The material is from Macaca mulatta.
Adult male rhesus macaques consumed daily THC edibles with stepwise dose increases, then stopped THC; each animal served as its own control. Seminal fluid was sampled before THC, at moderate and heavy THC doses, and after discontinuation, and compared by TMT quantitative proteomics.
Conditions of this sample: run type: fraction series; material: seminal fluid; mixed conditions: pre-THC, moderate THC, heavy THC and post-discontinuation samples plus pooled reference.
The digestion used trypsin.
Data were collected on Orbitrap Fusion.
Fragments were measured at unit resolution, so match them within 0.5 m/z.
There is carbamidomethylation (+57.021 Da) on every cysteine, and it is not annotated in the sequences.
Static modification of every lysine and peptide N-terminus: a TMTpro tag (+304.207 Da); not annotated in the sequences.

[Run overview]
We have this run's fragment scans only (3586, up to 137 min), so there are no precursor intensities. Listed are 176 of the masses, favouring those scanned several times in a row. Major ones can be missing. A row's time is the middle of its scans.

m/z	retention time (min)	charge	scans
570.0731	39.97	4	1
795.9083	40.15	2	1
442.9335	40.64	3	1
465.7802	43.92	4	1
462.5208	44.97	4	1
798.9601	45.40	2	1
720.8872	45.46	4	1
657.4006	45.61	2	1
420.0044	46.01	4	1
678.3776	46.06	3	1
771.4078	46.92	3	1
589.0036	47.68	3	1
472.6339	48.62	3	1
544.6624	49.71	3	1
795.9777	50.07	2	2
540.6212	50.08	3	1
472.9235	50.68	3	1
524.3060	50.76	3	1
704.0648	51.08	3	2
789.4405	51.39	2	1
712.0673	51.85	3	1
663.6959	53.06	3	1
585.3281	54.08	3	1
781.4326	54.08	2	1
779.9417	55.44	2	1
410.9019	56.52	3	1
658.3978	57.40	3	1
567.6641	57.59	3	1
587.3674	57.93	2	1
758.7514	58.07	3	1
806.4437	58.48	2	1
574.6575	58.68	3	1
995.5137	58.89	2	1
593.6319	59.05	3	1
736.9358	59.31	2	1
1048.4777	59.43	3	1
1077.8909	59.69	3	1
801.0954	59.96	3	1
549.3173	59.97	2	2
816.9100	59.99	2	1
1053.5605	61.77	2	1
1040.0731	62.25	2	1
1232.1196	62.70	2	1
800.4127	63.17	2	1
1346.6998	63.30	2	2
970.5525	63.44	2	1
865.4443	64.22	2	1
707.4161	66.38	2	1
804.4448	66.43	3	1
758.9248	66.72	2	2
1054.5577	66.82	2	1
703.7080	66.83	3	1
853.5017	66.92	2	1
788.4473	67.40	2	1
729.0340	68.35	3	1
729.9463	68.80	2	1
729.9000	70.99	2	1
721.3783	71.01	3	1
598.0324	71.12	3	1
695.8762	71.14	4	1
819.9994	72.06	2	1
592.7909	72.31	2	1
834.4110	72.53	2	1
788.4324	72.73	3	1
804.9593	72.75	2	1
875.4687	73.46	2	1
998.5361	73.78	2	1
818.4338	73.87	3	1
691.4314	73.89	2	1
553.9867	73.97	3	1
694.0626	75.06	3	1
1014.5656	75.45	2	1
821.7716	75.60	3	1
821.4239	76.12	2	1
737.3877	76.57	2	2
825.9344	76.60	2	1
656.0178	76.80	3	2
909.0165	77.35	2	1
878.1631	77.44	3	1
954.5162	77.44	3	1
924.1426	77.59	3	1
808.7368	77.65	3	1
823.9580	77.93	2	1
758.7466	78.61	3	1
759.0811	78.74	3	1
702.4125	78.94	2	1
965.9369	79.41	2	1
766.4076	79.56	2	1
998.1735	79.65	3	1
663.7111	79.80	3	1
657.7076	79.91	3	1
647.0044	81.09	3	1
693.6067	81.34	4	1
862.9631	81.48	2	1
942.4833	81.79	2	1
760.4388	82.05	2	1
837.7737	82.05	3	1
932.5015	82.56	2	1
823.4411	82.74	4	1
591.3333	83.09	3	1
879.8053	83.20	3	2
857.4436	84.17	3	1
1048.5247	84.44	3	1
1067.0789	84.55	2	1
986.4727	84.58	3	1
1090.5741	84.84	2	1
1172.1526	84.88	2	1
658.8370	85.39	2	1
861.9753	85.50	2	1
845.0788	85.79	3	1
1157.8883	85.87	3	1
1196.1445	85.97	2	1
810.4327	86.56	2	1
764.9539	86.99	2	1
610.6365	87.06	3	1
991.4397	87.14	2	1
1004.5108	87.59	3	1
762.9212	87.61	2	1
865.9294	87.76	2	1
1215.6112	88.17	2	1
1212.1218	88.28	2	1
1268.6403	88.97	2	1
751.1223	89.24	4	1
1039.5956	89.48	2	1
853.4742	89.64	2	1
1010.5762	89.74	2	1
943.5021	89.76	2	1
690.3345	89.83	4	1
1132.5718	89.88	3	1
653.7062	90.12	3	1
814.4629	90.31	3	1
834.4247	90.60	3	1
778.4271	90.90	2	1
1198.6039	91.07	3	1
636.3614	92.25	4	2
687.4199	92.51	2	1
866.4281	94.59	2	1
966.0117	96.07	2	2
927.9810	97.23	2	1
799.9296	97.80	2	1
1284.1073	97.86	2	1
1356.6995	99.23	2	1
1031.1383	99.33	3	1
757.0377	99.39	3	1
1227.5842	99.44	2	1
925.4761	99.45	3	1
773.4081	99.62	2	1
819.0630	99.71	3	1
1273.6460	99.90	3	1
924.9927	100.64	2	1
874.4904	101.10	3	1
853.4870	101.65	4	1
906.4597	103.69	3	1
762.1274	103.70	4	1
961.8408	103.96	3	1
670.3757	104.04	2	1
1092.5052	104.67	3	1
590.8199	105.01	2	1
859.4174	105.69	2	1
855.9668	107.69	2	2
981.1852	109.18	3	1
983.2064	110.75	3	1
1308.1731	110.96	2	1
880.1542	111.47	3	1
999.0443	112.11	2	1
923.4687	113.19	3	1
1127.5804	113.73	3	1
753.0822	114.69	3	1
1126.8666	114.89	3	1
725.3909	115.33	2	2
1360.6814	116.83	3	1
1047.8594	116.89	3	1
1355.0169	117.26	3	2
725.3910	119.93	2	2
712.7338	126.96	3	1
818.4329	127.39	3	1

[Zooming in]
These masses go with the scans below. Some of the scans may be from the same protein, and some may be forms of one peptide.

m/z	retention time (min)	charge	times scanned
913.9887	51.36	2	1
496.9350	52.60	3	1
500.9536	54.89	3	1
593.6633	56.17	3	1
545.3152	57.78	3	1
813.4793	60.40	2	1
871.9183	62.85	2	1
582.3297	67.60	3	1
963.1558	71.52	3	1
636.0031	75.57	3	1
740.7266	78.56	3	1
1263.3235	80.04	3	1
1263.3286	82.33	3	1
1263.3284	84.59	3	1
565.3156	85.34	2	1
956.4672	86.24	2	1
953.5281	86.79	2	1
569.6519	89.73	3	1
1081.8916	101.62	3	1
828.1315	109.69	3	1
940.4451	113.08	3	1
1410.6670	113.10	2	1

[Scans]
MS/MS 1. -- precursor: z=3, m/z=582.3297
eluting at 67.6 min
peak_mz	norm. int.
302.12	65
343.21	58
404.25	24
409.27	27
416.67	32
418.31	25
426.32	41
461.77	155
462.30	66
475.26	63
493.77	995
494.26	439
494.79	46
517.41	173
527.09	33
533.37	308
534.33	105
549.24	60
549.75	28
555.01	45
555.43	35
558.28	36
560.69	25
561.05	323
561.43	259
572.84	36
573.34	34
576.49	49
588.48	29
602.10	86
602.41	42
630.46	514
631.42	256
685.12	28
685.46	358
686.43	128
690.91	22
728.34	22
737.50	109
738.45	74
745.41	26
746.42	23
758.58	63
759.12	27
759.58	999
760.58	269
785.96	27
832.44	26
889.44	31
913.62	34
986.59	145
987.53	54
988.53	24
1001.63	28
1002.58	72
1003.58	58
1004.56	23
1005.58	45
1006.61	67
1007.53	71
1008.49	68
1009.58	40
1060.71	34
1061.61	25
Assigned peaks: 404.25 b1; 475.26 y3; 493.77 y8²⁺; 517.41 b2; 558.28 y9²⁺; 588.48 y4; 630.46 b3; 631.42 b3 13C; 685.46 y5; 686.43 y5 13C; 759.58 b4; 760.58 b4 13C; 785.96 b11²⁺; 832.44 y6; 889.44 y7; 913.62 b6; 986.59 y8; 987.53 y8 13C; 1060.71 b7; 1061.61 b7 13C
Peptide matches:
- VIIEPGM(ox)PLYHR 0.99
From: Inactive ribonuclease-like protein 9 (RNASE9, Q7YRH3)

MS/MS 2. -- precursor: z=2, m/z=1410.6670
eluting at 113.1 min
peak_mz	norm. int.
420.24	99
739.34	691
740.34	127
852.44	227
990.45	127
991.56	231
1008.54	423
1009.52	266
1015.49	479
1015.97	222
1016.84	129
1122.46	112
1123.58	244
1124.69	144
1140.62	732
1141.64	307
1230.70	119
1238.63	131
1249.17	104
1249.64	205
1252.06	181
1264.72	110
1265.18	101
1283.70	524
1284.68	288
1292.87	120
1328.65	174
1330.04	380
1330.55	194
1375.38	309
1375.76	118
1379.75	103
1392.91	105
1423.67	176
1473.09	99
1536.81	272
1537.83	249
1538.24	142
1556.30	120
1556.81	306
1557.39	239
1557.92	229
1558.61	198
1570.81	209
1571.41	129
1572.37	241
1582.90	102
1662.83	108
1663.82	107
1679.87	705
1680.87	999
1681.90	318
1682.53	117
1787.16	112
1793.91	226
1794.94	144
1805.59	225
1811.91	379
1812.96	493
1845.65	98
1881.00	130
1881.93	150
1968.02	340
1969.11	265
Assigned peaks: 420.24 b1; 739.34 b4; 740.34 b4 13C; 852.44 b5; 991.56 y8-NH3; 1008.54 y8; 1009.52 y8 13C; 1123.58 y9 or b8-NH3; 1140.62 b8; 1141.64 b8 13C; 1283.70 y10; 1284.68 y10 13C; 1379.75 y11-NH3; 1423.67 b10; 1536.81 b11; 1537.83 b11 13C; 1582.90 y12; 1662.83 y13-NH3; 1663.82 y13-NH3 13C; 1679.87 y13; 1793.91 y14; 1794.94 y14 13C; 1811.91 b13; 1812.96 b13 13C; 1881.00 y15; 1881.93 y15 13C; 1968.02 y16; 1969.11 y16 13C
Peptide matches:
- DGFDISSNPWICDQNLSDLYR at M+1 0.99
From: Leucine rich alpha-2-glycoprotein 1 (LRG1, F7HCV8)

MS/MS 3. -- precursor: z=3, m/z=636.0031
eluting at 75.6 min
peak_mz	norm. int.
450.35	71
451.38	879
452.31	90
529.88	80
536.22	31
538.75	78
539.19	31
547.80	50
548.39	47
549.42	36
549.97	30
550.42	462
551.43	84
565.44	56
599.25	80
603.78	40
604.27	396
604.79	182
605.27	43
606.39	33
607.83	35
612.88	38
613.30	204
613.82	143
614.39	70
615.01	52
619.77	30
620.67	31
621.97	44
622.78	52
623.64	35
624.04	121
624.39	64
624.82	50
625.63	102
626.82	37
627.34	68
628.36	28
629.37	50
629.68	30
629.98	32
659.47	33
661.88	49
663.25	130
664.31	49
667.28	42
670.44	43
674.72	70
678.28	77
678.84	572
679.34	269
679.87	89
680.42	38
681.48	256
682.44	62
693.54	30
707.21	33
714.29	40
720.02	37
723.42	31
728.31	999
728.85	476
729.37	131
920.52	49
Assigned peaks: 451.38 y1; 452.31 y1 13C; 550.42 y2; 551.43 y2 13C; 604.27 b9-H2O²⁺; 613.30 b9²⁺; 678.84 b10²⁺; 681.48 y3; 682.44 y3 13C; 728.31 b11²⁺; 920.52 b6
Peptide matches:
- EDGNSISSMMVK 0.99
From: Solute carrier family 15 member 2 (SLC15A2, Q6WFZ7)

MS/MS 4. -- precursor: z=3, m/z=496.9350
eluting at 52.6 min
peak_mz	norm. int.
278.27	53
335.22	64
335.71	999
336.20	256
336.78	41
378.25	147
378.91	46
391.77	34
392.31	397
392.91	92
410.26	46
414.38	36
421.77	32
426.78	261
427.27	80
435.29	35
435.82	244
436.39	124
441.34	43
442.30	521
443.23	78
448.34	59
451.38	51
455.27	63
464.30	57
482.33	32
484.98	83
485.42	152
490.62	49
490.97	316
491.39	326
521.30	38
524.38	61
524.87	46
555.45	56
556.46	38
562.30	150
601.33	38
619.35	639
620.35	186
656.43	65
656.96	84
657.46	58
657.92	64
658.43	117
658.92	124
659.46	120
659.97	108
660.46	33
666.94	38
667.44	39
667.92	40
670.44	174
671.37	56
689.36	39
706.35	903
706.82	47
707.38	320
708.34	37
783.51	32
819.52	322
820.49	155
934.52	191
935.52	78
Assigned peaks: 278.27 b2²⁺; 335.71 b3²⁺; 392.31 b4²⁺; 410.26 y7²⁺; 414.38 a1; 426.78 b5-H2O²⁺; 435.82 b5²⁺; 442.30 b1; 443.23 b1 13C; 448.34 y3; 464.30 b6²⁺; 490.97 precursor-H2O³⁺; 521.30 b7²⁺; 524.38 y9²⁺; 555.45 b2; 562.30 y4; 619.35 y5; 620.35 y5 13C; 670.44 b3; 671.37 b3 13C; 689.36 y6-NH3; 706.35 y6; 783.51 b4; 819.52 y7; 820.49 y7 13C; 934.52 y8; 935.52 y8 13C
Peptide matches:
- HLDLSGNCLR 0.99
From: Leucine rich alpha-2-glycoprotein 1 (LRG1, F7HCV8)

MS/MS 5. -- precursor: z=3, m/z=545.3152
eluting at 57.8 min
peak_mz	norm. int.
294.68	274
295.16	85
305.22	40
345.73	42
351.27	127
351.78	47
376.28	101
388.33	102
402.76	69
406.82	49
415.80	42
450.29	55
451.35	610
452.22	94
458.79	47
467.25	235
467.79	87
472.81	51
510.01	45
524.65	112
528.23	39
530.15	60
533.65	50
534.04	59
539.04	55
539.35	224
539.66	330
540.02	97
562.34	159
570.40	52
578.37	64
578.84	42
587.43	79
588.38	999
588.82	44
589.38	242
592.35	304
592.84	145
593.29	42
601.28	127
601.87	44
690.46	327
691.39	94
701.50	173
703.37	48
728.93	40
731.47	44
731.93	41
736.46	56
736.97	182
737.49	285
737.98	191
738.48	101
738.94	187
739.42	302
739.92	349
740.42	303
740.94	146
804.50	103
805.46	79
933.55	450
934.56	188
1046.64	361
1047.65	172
Assigned peaks: 294.68 y2²⁺; 351.27 y3²⁺; 376.28 b1; 402.76 b4²⁺; 406.82 y4-H2O²⁺; 415.80 y4²⁺; 451.35 y1; 452.22 y1 13C; 467.25 b5²⁺; 472.81 y5²⁺; 539.66 precursor-H2O³⁺; 562.34 b2; 570.40 y2-H2O; 588.38 y2; 592.35 b7²⁺; 690.46 b3; 691.39 b3 13C; 701.50 y3; 804.50 b4; 933.55 b5; 934.56 b5 13C; 1046.64 b6; 1047.65 b6 13C
Peptide matches:
- AWQNEIHK 0.99
From: Inactive ribonuclease-like protein 9 (RNASE9, Q7YRH3)

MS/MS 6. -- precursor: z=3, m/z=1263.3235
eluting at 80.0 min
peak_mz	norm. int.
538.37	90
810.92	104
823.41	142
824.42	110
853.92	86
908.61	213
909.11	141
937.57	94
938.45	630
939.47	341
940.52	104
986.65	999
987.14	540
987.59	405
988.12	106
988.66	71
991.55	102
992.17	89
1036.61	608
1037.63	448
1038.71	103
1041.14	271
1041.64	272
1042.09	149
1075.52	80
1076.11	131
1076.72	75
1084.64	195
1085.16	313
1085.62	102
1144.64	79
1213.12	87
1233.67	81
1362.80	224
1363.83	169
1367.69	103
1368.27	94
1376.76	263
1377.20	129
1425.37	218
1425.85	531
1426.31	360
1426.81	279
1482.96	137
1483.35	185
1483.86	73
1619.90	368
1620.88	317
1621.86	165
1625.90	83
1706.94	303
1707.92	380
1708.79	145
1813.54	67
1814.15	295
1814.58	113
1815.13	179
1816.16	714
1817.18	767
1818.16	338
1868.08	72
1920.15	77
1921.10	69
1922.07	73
Assigned peaks: 538.37 y2; 810.92 y11²⁺; 823.41 b5; 938.45 b6; 991.55 b13²⁺; 1036.61 y6; 1037.63 y6 13C; 1041.14 b14²⁺; 1084.64 b15²⁺; 1213.12 b17²⁺; 1367.69 b20-H2O²⁺; 1376.76 b20²⁺; 1425.37 b21²⁺; 1425.85 y20²⁺; 1483.35 y21²⁺; 1620.88 y11; 1621.86 y11 13C; 1625.90 b24²⁺; 1707.92 y12; 1708.79 y12 13C; 1868.08 b12
Peptide matches:
- DCGSVDGVIKEVNVSPCPTQ(deam)PCQLSK 0.55
- DCGSVDGVIKEVN(deam)VSPCPTQPCQLSK 0.25
These differ only in where the modification sits.
From: NPC intracellular cholesterol transporter 2 (EGK_18376, G7MYT1), if the peptide is right

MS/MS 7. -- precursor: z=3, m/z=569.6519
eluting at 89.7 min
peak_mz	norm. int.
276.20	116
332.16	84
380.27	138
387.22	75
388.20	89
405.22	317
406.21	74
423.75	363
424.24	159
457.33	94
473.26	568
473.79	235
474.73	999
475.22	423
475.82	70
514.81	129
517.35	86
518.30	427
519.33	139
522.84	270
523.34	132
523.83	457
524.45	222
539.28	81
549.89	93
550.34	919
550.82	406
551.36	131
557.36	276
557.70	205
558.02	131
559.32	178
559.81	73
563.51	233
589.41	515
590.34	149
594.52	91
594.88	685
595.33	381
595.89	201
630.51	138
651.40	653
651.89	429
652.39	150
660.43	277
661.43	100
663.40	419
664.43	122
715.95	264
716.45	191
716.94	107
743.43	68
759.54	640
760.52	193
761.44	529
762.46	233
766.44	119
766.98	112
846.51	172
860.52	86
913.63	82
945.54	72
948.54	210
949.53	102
Assigned peaks: 276.20 y2; 387.22 y3-H2O; 388.20 y3-NH3 or b4²⁺; 405.22 y3; 406.21 y3 13C; 473.26 b6²⁺; 514.81 b7-H2O²⁺; 518.30 y4; 519.33 y4 13C; 523.83 b7²⁺; 550.34 b8-H2O²⁺; 559.32 b8²⁺; 563.51 precursor-H2O³⁺; 589.41 y5; 590.34 y5 13C; 594.88 b9²⁺; 651.40 b10²⁺; 660.43 y6; 661.43 y6 13C; 715.95 b11²⁺; 743.43 y7-H2O; 761.44 y7; 762.46 y7 13C; 766.44 b12²⁺; 846.51 b5; 860.52 y8; 945.54 b6
Peptide matches:
- NIDQAVTAALETR at M+1 0.90
- VIIEPGMPLYDR 0.05
The evidence is split between these peptides.
From: Glutathione hydrolase (LOC700936, A0A5F7ZVA7)

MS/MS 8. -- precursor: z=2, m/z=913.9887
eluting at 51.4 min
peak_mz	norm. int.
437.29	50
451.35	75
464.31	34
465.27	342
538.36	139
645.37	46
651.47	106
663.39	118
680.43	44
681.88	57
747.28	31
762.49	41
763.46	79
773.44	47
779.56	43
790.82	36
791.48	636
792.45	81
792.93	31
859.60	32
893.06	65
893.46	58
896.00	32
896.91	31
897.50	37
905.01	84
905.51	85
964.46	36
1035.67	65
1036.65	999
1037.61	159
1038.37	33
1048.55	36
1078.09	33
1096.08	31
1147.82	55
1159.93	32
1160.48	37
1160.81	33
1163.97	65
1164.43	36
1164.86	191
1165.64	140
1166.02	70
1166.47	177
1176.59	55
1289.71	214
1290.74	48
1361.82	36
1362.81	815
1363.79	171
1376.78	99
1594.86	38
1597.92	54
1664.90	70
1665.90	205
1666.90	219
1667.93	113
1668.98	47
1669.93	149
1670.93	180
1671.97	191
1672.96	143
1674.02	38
Assigned peaks: 437.29 a1; 451.35 y1; 465.27 b1; 538.36 y2; 645.37 b3-H2O; 651.47 y3; 663.39 b3; 681.88 y9²⁺; 762.49 y4-NH3; 763.46 a4; 773.44 b4-H2O; 779.56 y4; 791.48 b4; 792.45 b4 13C; 905.01 precursor-H2O²⁺; 1036.65 y6; 1037.61 y6 13C; 1048.55 b6; 1164.86 y7; 1176.59 b7; 1289.71 b8; 1290.74 b8 13C; 1362.81 y9; 1363.79 y9 13C; 1376.78 b9
Peptide matches:
- CPTQPCQLSK 0.99
From: NPC intracellular cholesterol transporter 2 (EGK_18376, G7MYT1)

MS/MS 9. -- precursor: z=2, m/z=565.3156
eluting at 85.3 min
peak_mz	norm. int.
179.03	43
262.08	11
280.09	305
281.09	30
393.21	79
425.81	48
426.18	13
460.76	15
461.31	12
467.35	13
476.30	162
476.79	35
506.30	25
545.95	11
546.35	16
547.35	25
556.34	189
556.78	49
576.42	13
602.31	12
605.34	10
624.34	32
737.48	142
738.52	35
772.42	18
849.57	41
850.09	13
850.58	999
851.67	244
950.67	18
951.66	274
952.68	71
Assigned peaks: 179.03 y1; 280.09 y2; 393.21 y3; 506.30 y4; 556.34 precursor-H2O²⁺; 624.34 b3; 737.48 b4; 738.52 b4 13C; 850.58 b5; 851.67 b5 13C; 951.66 b6; 952.68 b6 13C
Peptide matches:
- GYVLITC 0.99
From: Inactive ribonuclease-like protein 9 (RNASE9, Q7YRH3)

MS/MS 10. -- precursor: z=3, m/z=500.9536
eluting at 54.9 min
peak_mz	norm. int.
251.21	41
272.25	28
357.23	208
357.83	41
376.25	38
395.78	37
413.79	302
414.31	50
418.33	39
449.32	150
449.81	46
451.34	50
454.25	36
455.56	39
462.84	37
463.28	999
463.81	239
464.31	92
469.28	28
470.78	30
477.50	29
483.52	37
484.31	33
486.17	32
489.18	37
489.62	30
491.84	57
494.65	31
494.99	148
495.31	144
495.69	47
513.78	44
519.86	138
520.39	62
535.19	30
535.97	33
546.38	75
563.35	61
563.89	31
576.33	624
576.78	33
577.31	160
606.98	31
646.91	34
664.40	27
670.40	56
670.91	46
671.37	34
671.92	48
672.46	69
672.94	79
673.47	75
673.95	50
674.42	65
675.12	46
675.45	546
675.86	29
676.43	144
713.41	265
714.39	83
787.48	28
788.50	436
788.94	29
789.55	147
Assigned peaks: 357.23 y6²⁺; 376.25 y3; 413.79 y7²⁺; 418.33 b1; 463.28 y4; 494.99 precursor-H2O³⁺; 519.86 b6²⁺; 546.38 b2; 576.33 y5; 675.45 b3; 713.41 y6; 714.39 y6 13C; 788.50 b4
Peptide matches:
- LQELHLSSNR 0.99
From: Leucine rich alpha-2-glycoprotein 1 (LRG1, F7HCV8)

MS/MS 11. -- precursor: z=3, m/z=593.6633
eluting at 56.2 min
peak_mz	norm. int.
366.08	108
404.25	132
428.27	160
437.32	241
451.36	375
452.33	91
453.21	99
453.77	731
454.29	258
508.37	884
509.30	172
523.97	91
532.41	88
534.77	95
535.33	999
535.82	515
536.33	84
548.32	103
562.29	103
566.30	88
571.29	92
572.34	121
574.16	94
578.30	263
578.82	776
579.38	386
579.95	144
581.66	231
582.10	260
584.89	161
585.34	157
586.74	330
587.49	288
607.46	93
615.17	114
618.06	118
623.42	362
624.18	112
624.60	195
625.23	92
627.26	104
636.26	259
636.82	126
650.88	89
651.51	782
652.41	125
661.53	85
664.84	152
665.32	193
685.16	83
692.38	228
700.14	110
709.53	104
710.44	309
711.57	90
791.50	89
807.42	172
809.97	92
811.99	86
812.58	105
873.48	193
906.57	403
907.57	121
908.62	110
Assigned peaks: 404.25 b5²⁺; 437.32 y5²⁺; 451.36 y1; 452.33 y1 13C; 453.77 b6²⁺; 508.37 y2; 509.30 y2 13C; 535.33 b7²⁺; 578.82 b8²⁺; 586.74 y8²⁺; 607.46 b3; 623.42 y3; 650.88 y9²⁺; 664.84 b10²⁺; 692.38 y4-H2O; 710.44 y4; 711.57 y4 13C; 807.42 b5; 873.48 y5; 906.57 b6; 907.57 b6 13C
Peptide matches:
- SSQSLVYSDGK 0.99
From: Ig-like domain-containing protein (A0A5F8ALJ7)

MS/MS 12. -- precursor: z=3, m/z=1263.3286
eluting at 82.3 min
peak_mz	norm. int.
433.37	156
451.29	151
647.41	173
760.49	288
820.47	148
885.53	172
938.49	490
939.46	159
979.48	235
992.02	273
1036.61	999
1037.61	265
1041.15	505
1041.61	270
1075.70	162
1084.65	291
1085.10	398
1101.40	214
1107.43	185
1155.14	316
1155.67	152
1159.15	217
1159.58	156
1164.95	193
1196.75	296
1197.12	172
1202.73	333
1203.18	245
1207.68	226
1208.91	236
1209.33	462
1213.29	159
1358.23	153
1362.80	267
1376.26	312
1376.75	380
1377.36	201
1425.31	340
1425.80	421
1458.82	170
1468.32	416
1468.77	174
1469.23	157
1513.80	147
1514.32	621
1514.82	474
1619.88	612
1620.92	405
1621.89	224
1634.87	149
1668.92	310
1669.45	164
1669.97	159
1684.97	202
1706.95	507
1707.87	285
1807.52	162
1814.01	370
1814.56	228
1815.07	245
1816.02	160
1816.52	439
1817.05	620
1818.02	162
Assigned peaks: 433.37 y1-H2O; 451.29 y1; 820.47 b10²⁺; 938.49 b6; 992.02 b13²⁺; 1036.61 y6; 1037.61 y6 13C; 1041.15 b14²⁺; 1075.70 b15-H2O²⁺; 1084.65 b15²⁺; 1207.68 b9; 1213.29 b17²⁺; 1362.80 y9; 1376.26 b20²⁺; 1619.88 y11; 1620.92 y11 13C; 1668.92 b25²⁺; 1706.95 y12; 1707.87 y12 13C
Peptide matches:
- DCGSVDGVIKEVNVSPCPTQPCQLSK at M+1 0.45
- DCGSVDGVIKEVN(deam)VSPCPTQPCQLSK 0.35
Either deamidation, or the instrument picked a heavier isotope.
From: NPC intracellular cholesterol transporter 2 (EGK_18376, G7MYT1), if the peptide is right

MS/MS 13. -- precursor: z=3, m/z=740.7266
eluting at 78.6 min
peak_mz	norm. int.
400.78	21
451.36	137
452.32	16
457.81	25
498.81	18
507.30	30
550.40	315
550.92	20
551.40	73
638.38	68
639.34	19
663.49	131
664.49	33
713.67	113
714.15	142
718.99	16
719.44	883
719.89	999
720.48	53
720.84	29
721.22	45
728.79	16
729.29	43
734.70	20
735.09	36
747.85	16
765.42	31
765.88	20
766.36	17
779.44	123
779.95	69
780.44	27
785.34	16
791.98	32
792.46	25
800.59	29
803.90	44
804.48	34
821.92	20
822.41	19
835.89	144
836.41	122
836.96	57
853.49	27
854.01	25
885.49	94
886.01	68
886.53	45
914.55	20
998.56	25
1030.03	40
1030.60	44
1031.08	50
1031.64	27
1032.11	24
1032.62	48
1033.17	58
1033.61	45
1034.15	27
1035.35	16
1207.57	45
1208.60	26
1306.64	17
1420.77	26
Assigned peaks: 400.78 y4²⁺; 451.36 y1; 452.32 y1 13C; 457.81 y5²⁺; 550.40 y2; 638.38 b3; 639.34 b3 13C; 663.49 y3; 664.49 y3 13C; 779.44 b11²⁺; 791.98 y11²⁺; 800.59 y4; 835.89 b12²⁺; 885.49 b13²⁺; 914.55 y5; 1207.57 b8; 1208.60 b8 13C; 1306.64 b9; 1420.77 b10
Peptide matches:
- AFDM(ox)YSGDVNHLVK 0.99
From: FAM3 metabolism regulating signaling molecule D (FAM3D, A0A5F7ZB60)

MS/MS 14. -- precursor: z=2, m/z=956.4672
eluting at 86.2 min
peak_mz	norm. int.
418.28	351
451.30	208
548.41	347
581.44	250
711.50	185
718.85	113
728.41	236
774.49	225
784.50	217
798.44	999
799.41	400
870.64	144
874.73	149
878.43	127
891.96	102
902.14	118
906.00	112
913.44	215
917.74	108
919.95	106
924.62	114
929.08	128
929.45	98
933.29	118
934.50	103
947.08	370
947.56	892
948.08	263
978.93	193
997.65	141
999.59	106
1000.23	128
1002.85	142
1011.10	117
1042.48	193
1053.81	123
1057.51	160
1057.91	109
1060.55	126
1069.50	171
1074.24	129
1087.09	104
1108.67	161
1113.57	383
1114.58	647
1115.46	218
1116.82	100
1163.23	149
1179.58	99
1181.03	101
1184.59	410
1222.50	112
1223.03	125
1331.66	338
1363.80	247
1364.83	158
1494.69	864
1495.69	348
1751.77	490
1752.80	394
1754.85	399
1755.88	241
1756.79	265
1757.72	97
Assigned peaks: 418.28 b1; 548.41 y9-H2O²⁺; 581.44 b2; 711.50 b3-NH3; 728.41 b3; 798.44 y6; 799.41 y6 13C; 870.64 b5; 913.44 y7; 947.56 precursor-H2O²⁺; 999.59 b6; 1042.48 y8; 1113.57 y9; 1114.58 b7; 1115.46 b7 13C; 1184.59 y10; 1331.66 y11; 1494.69 y12; 1495.69 y12 13C
Peptide matches:
- IYFAAEDTNFCTR 0.99
From: Phospholipid scramblase (PLSCR2, F6WSN3)

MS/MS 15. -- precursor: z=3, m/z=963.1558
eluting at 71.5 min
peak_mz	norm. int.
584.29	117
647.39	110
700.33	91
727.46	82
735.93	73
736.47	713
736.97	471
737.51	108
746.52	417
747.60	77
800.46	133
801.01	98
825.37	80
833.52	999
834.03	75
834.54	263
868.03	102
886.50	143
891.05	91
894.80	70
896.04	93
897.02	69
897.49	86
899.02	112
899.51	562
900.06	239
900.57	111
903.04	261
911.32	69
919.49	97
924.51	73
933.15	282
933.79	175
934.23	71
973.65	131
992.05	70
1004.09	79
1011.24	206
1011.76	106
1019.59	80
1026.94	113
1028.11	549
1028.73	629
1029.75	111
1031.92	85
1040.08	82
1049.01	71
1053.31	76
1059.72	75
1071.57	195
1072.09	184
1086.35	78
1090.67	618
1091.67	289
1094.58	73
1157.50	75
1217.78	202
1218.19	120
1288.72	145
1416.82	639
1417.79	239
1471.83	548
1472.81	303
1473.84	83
Assigned peaks: 647.39 b3; 727.46 y10-H2O²⁺; 736.47 y10²⁺; 746.52 b4; 747.60 b4 13C; 800.46 y11²⁺; 833.52 b5; 886.50 y5; 899.51 y13²⁺; 973.65 y6; 1028.11 y15²⁺; 1071.57 y16²⁺; 1090.67 b7; 1091.67 b7 13C; 1217.78 b16²⁺; 1288.72 b9; 1416.82 b10; 1417.79 b10 13C; 1471.83 y10; 1472.81 y10 13C
Peptide matches:
- EVNVSPCPTQPCQLSKGQSY 0.99
From: NPC intracellular cholesterol transporter 2 (EGK_18376, G7MYT1)

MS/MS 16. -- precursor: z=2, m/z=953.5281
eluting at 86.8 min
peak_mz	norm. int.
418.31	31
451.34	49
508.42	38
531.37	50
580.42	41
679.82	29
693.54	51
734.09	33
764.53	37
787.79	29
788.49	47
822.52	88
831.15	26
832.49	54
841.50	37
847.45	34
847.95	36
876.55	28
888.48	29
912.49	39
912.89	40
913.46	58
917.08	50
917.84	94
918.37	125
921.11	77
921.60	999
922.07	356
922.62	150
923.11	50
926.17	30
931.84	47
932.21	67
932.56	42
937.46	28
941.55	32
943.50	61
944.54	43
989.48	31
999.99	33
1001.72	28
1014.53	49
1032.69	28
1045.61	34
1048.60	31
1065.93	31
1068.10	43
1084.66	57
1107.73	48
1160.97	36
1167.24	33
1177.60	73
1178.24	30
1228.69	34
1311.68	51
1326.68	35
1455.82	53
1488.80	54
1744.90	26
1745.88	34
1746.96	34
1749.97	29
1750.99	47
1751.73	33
Assigned peaks: 418.31 b1; 451.34 y1; 531.37 b2; 580.42 y2; 693.54 y3; 788.49 b4-H2O; 822.52 y4; 937.46 y5; 941.55 a5; 1084.66 b6; 1228.69 y7; 1326.68 b8; 1455.82 b9; 1488.80 y9
Peptide matches:
- LLM(ox)QYDELEK 0.85
From: Inactive ribonuclease-like protein 9 (RNASE9, Q7YRH3)

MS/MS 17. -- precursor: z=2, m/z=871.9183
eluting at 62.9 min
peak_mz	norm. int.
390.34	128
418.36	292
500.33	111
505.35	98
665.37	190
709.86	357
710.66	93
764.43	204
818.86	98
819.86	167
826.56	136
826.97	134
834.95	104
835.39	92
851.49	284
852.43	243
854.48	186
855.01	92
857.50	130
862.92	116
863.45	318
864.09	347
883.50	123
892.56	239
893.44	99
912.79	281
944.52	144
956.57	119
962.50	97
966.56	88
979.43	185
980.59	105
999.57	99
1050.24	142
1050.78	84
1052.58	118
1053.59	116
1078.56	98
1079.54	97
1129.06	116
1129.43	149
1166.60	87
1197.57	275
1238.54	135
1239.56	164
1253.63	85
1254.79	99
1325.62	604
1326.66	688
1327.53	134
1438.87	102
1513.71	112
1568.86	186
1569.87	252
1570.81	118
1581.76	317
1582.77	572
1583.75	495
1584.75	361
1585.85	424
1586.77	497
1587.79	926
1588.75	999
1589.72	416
Assigned peaks: 390.34 a1; 418.36 b1; 505.35 b2; 665.37 b3; 764.43 b4; 851.49 y6; 862.92 precursor-H2O²⁺; 892.56 b5; 893.44 b5 13C; 962.50 y7-NH3; 979.43 y7; 980.59 y7 13C; 1052.58 b6; 1078.56 y8; 1166.60 b7; 1238.54 y9; 1253.63 b8; 1325.62 y10; 1568.86 b10
Peptide matches:
- LSCVQCNSWER 0.99
From: LY6/PLAUR domain containing 8 (LYPD8, F7HLJ9)

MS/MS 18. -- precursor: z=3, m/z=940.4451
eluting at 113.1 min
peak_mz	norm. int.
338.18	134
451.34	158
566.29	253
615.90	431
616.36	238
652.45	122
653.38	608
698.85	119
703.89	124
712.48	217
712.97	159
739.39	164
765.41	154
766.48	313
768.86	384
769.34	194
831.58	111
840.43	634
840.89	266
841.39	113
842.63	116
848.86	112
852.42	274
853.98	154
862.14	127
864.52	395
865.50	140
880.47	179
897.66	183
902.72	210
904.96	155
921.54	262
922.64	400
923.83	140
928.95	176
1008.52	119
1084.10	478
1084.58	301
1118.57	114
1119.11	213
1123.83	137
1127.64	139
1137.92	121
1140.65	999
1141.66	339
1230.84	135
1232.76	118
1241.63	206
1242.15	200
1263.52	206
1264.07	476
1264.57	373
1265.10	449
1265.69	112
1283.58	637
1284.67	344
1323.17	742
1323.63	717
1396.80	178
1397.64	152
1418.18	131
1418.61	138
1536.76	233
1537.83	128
Assigned peaks: 338.18 y2; 451.34 y3; 566.29 y4; 653.38 y5; 698.85 y11²⁺; 712.48 b10²⁺; 739.39 b4; 766.48 y6; 768.86 b11²⁺; 831.58 y13-H2O²⁺; 840.43 y13²⁺; 848.86 b12²⁺; 852.42 b5; 880.47 y7; 897.66 y14²⁺ or b13-H2O²⁺; 921.54 b6-H2O; 1008.52 y8; 1084.10 b16²⁺; 1118.57 b17-H2O²⁺; 1127.64 b17²⁺; 1140.65 b8; 1141.66 b8 13C; 1232.76 b19-H2O²⁺; 1241.63 b19²⁺; 1283.58 y10; 1284.67 y10 13C; 1323.17 b20²⁺; 1396.80 y11; 1397.64 y11 13C; 1536.76 b11; 1537.83 b11 13C
Peptide matches:
- DGFDISSNPWICDQNLSDLYR 0.99
From: Leucine rich alpha-2-glycoprotein 1 (LRG1, F7HCV8)

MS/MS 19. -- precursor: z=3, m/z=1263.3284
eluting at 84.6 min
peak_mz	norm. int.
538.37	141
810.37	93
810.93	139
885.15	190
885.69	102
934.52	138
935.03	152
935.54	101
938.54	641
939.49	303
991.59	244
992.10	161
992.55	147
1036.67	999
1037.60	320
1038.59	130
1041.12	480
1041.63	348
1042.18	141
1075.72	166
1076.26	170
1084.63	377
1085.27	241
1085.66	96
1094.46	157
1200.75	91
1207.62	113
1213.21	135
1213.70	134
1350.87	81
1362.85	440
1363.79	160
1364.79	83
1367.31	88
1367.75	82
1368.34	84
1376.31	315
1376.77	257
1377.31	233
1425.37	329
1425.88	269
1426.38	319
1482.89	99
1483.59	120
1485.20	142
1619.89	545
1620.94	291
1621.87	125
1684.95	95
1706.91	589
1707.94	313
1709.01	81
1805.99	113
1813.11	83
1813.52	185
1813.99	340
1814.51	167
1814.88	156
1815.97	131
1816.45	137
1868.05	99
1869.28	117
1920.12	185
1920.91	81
Assigned peaks: 538.37 y2; 885.15 b11²⁺; 934.52 b12²⁺; 938.54 b6; 939.49 b6 13C; 991.59 b13²⁺; 1036.67 y6; 1037.60 y6 13C; 1041.12 b14²⁺; 1075.72 b15-H2O²⁺; 1084.63 b15²⁺; 1094.46 b8; 1207.62 b9; 1213.21 b17²⁺; 1362.85 y9; 1363.79 y9 13C; 1367.31 b20-H2O²⁺; 1376.31 b20²⁺; 1425.37 y20²⁺; 1482.89 y21²⁺; 1619.89 y11; 1620.94 y11 13C; 1706.91 y12; 1707.94 y12 13C; 1805.99 y13; 1868.05 b12; 1920.12 y14
Peptide matches:
- DCGSVDGVIKEVNVSPCPTQPCQLSK at M+1 0.90
From: NPC intracellular cholesterol transporter 2 (EGK_18376, G7MYT1)

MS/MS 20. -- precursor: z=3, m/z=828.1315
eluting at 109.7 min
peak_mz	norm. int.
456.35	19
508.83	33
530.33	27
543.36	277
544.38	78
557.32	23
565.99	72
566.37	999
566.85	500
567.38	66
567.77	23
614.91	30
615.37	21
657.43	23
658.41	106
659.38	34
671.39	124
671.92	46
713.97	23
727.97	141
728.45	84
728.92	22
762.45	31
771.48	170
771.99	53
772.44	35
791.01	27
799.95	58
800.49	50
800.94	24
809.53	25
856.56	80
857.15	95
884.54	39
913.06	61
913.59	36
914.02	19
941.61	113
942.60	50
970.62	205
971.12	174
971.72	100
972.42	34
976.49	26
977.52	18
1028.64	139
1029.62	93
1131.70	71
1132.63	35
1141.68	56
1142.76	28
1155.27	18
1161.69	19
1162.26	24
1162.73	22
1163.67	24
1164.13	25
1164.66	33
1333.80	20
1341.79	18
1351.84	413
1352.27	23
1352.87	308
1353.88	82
Assigned peaks: 456.35 y4; 508.83 b6²⁺; 530.33 a2; 543.36 y5; 544.38 y5 13C; 566.37 b7²⁺; 614.91 b8²⁺; 658.41 y6; 671.39 b9²⁺; 727.97 b10²⁺; 771.48 y7; 791.01 b12-H2O²⁺; 799.95 b12²⁺; 856.56 b13²⁺; 884.54 y8; 913.06 b14²⁺; 941.61 y9; 942.60 y9 13C; 970.62 b15²⁺; 1028.64 y10; 1029.62 y10 13C; 1131.70 b7; 1132.63 b7 13C; 1141.68 y11; 1142.76 y11 13C; 1341.79 b9; 1351.84 y13
Peptide matches:
- RPELSEDPLLSGLLDSPALR 0.99
From: Fatty acid synthase (FASN, F6PYE7)

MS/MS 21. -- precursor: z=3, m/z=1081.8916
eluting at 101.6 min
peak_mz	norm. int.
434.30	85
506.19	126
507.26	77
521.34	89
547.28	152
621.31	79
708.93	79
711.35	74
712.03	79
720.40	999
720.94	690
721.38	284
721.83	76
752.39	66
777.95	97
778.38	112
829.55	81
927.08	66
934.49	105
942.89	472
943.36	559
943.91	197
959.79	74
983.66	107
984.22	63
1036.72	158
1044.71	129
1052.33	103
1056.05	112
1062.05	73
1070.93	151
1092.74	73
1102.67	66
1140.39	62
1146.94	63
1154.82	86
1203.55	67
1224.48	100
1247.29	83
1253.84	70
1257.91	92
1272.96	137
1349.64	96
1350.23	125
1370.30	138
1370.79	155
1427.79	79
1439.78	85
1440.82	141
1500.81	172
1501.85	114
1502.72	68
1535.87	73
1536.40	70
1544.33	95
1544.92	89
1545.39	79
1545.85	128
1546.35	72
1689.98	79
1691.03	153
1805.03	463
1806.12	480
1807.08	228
Assigned peaks: 434.30 b1; 506.19 y4; 521.34 b8²⁺; 547.28 b2; 621.31 y5; 720.40 y10²⁺; 752.39 y6; 777.95 y11²⁺; 829.55 b6; 942.89 b16-H2O²⁺ or b7; 1036.72 y16-H2O²⁺; 1154.82 b9; 1253.84 b10; 1349.64 y23²⁺; 1439.78 y10; 1689.98 b14; 1805.03 b15; 1806.12 b15 13C
Peptide matches:
- EIPGGALVLVASYDDPGTKMN(deam)DESR 0.85
From: FAM3 metabolism regulating signaling molecule D (FAM3D, A0A5F7ZB60)

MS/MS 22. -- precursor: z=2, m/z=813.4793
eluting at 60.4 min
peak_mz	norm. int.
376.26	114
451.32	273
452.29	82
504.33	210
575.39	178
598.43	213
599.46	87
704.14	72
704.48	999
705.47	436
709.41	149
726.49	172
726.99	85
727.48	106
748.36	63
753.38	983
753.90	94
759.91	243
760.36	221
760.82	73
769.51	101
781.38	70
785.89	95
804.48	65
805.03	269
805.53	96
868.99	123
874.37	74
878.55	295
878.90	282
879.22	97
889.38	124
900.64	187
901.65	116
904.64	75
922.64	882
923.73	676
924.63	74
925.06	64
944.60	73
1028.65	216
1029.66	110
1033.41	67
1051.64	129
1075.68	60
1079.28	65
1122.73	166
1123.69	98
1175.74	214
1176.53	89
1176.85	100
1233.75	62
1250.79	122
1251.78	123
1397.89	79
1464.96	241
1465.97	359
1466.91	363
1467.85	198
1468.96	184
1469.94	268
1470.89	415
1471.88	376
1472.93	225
Assigned peaks: 376.26 b1; 451.32 y1; 452.29 y1 13C; 504.33 b2; 575.39 b3; 598.43 y2; 599.46 y2 13C; 704.48 b4; 705.47 b4 13C; 709.41 y3-NH3; 726.49 y3; 804.48 precursor-H2O²⁺; 900.64 b6; 901.65 b6 13C; 904.64 y5-H2O; 922.64 y5; 1028.65 b7; 1029.66 b7 13C; 1051.64 y6; 1122.73 y7; 1123.69 y7 13C; 1175.74 b8; 1233.75 y8-NH3; 1250.79 y8
Peptide matches:
- AQAEPVQFK 0.99
From: NPC intracellular cholesterol transporter 2 (EGK_18376, G7MYT1)

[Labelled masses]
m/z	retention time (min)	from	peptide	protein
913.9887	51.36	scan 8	CPTQPCQLSK	NPC intracellular cholesterol transporter 2 (G7MYT1)
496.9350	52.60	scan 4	HLDLSGNCLR	LRG1
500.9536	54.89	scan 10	LQELHLSSNR	LRG1
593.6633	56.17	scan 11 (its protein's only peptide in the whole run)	SSQSLVYSDGK	Ig-like domain-containing protein (A0A5F8ALJ7) (rests on one peptide)
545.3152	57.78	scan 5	AWQNEIHK	RNASE9
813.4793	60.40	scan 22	AQAEPVQFK	NPC intracellular cholesterol transporter 2 (G7MYT1)
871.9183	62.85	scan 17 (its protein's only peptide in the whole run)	LSCVQCNSWER	LYPD8 (rests on one peptide)
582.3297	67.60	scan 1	VIIEPGM(ox)PLYHR	RNASE9
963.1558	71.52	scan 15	EVNVSPCPTQPCQLSKGQSY	NPC intracellular cholesterol transporter 2 (G7MYT1)
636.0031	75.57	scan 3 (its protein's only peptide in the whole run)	EDGNSISSMMVK	SLC15A2 (rests on one peptide)
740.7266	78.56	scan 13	AFDM(ox)YSGDVNHLVK	FAM3D
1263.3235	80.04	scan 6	DCGSVDGVIKEVNVSPCPTQ(deam)PCQLSK (uncertain)	NPC intracellular cholesterol transporter 2 (G7MYT1), if the peptide is right
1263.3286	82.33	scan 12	DCGSVDGVIKEVNVSPCPTQPCQLSK at M+1 (only a guess)	NPC intracellular cholesterol transporter 2 (G7MYT1), if the peptide is right
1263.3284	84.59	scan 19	DCGSVDGVIKEVNVSPCPTQPCQLSK at M+1	NPC intracellular cholesterol transporter 2 (G7MYT1)
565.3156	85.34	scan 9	GYVLITC	RNASE9
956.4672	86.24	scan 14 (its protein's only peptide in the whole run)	IYFAAEDTNFCTR	PLSCR2 (rests on one peptide)
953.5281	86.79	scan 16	LLM(ox)QYDELEK	RNASE9
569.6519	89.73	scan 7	NIDQAVTAALETR at M+1	Glutathione hydrolase (A0A5F7ZVA7)
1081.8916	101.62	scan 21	EIPGGALVLVASYDDPGTKMN(deam)DESR	FAM3D
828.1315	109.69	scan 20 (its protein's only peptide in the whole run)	RPELSEDPLLSGLLDSPALR	FASN (rests on one peptide)
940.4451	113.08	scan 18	DGFDISSNPWICDQNLSDLYR	LRG1
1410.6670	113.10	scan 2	DGFDISSNPWICDQNLSDLYR at M+1	LRG1

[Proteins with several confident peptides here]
- Scans 1, 5, 9 and 16: 4 peptides of Inactive ribonuclease-like protein 9 (RNASE9, Q7YRH3). These scans cover residues 68-79, 104-113 and 161-175 of its 204 residues.
- Scans 2, 4, 10 and 18: 3 peptides of Leucine rich alpha-2-glycoprotein 1 (LRG1, F7HCV8). These scans cover residues 130-139, 204-213 and 328-348 of its 383 residues.
- Scans 8, 15, 19 and 22: 4 peptides of NPC intracellular cholesterol transporter 2 (EGK_18376, G7MYT1). These scans cover residues 17-55 of its 201 residues. Scans 6 and 12 may belong here too.
- Scans 13 and 21: 2 peptides of FAM3 metabolism regulating signaling molecule D (FAM3D, A0A5F7ZB60). These scans cover residues 122-135 and 139-163 of its 228 residues.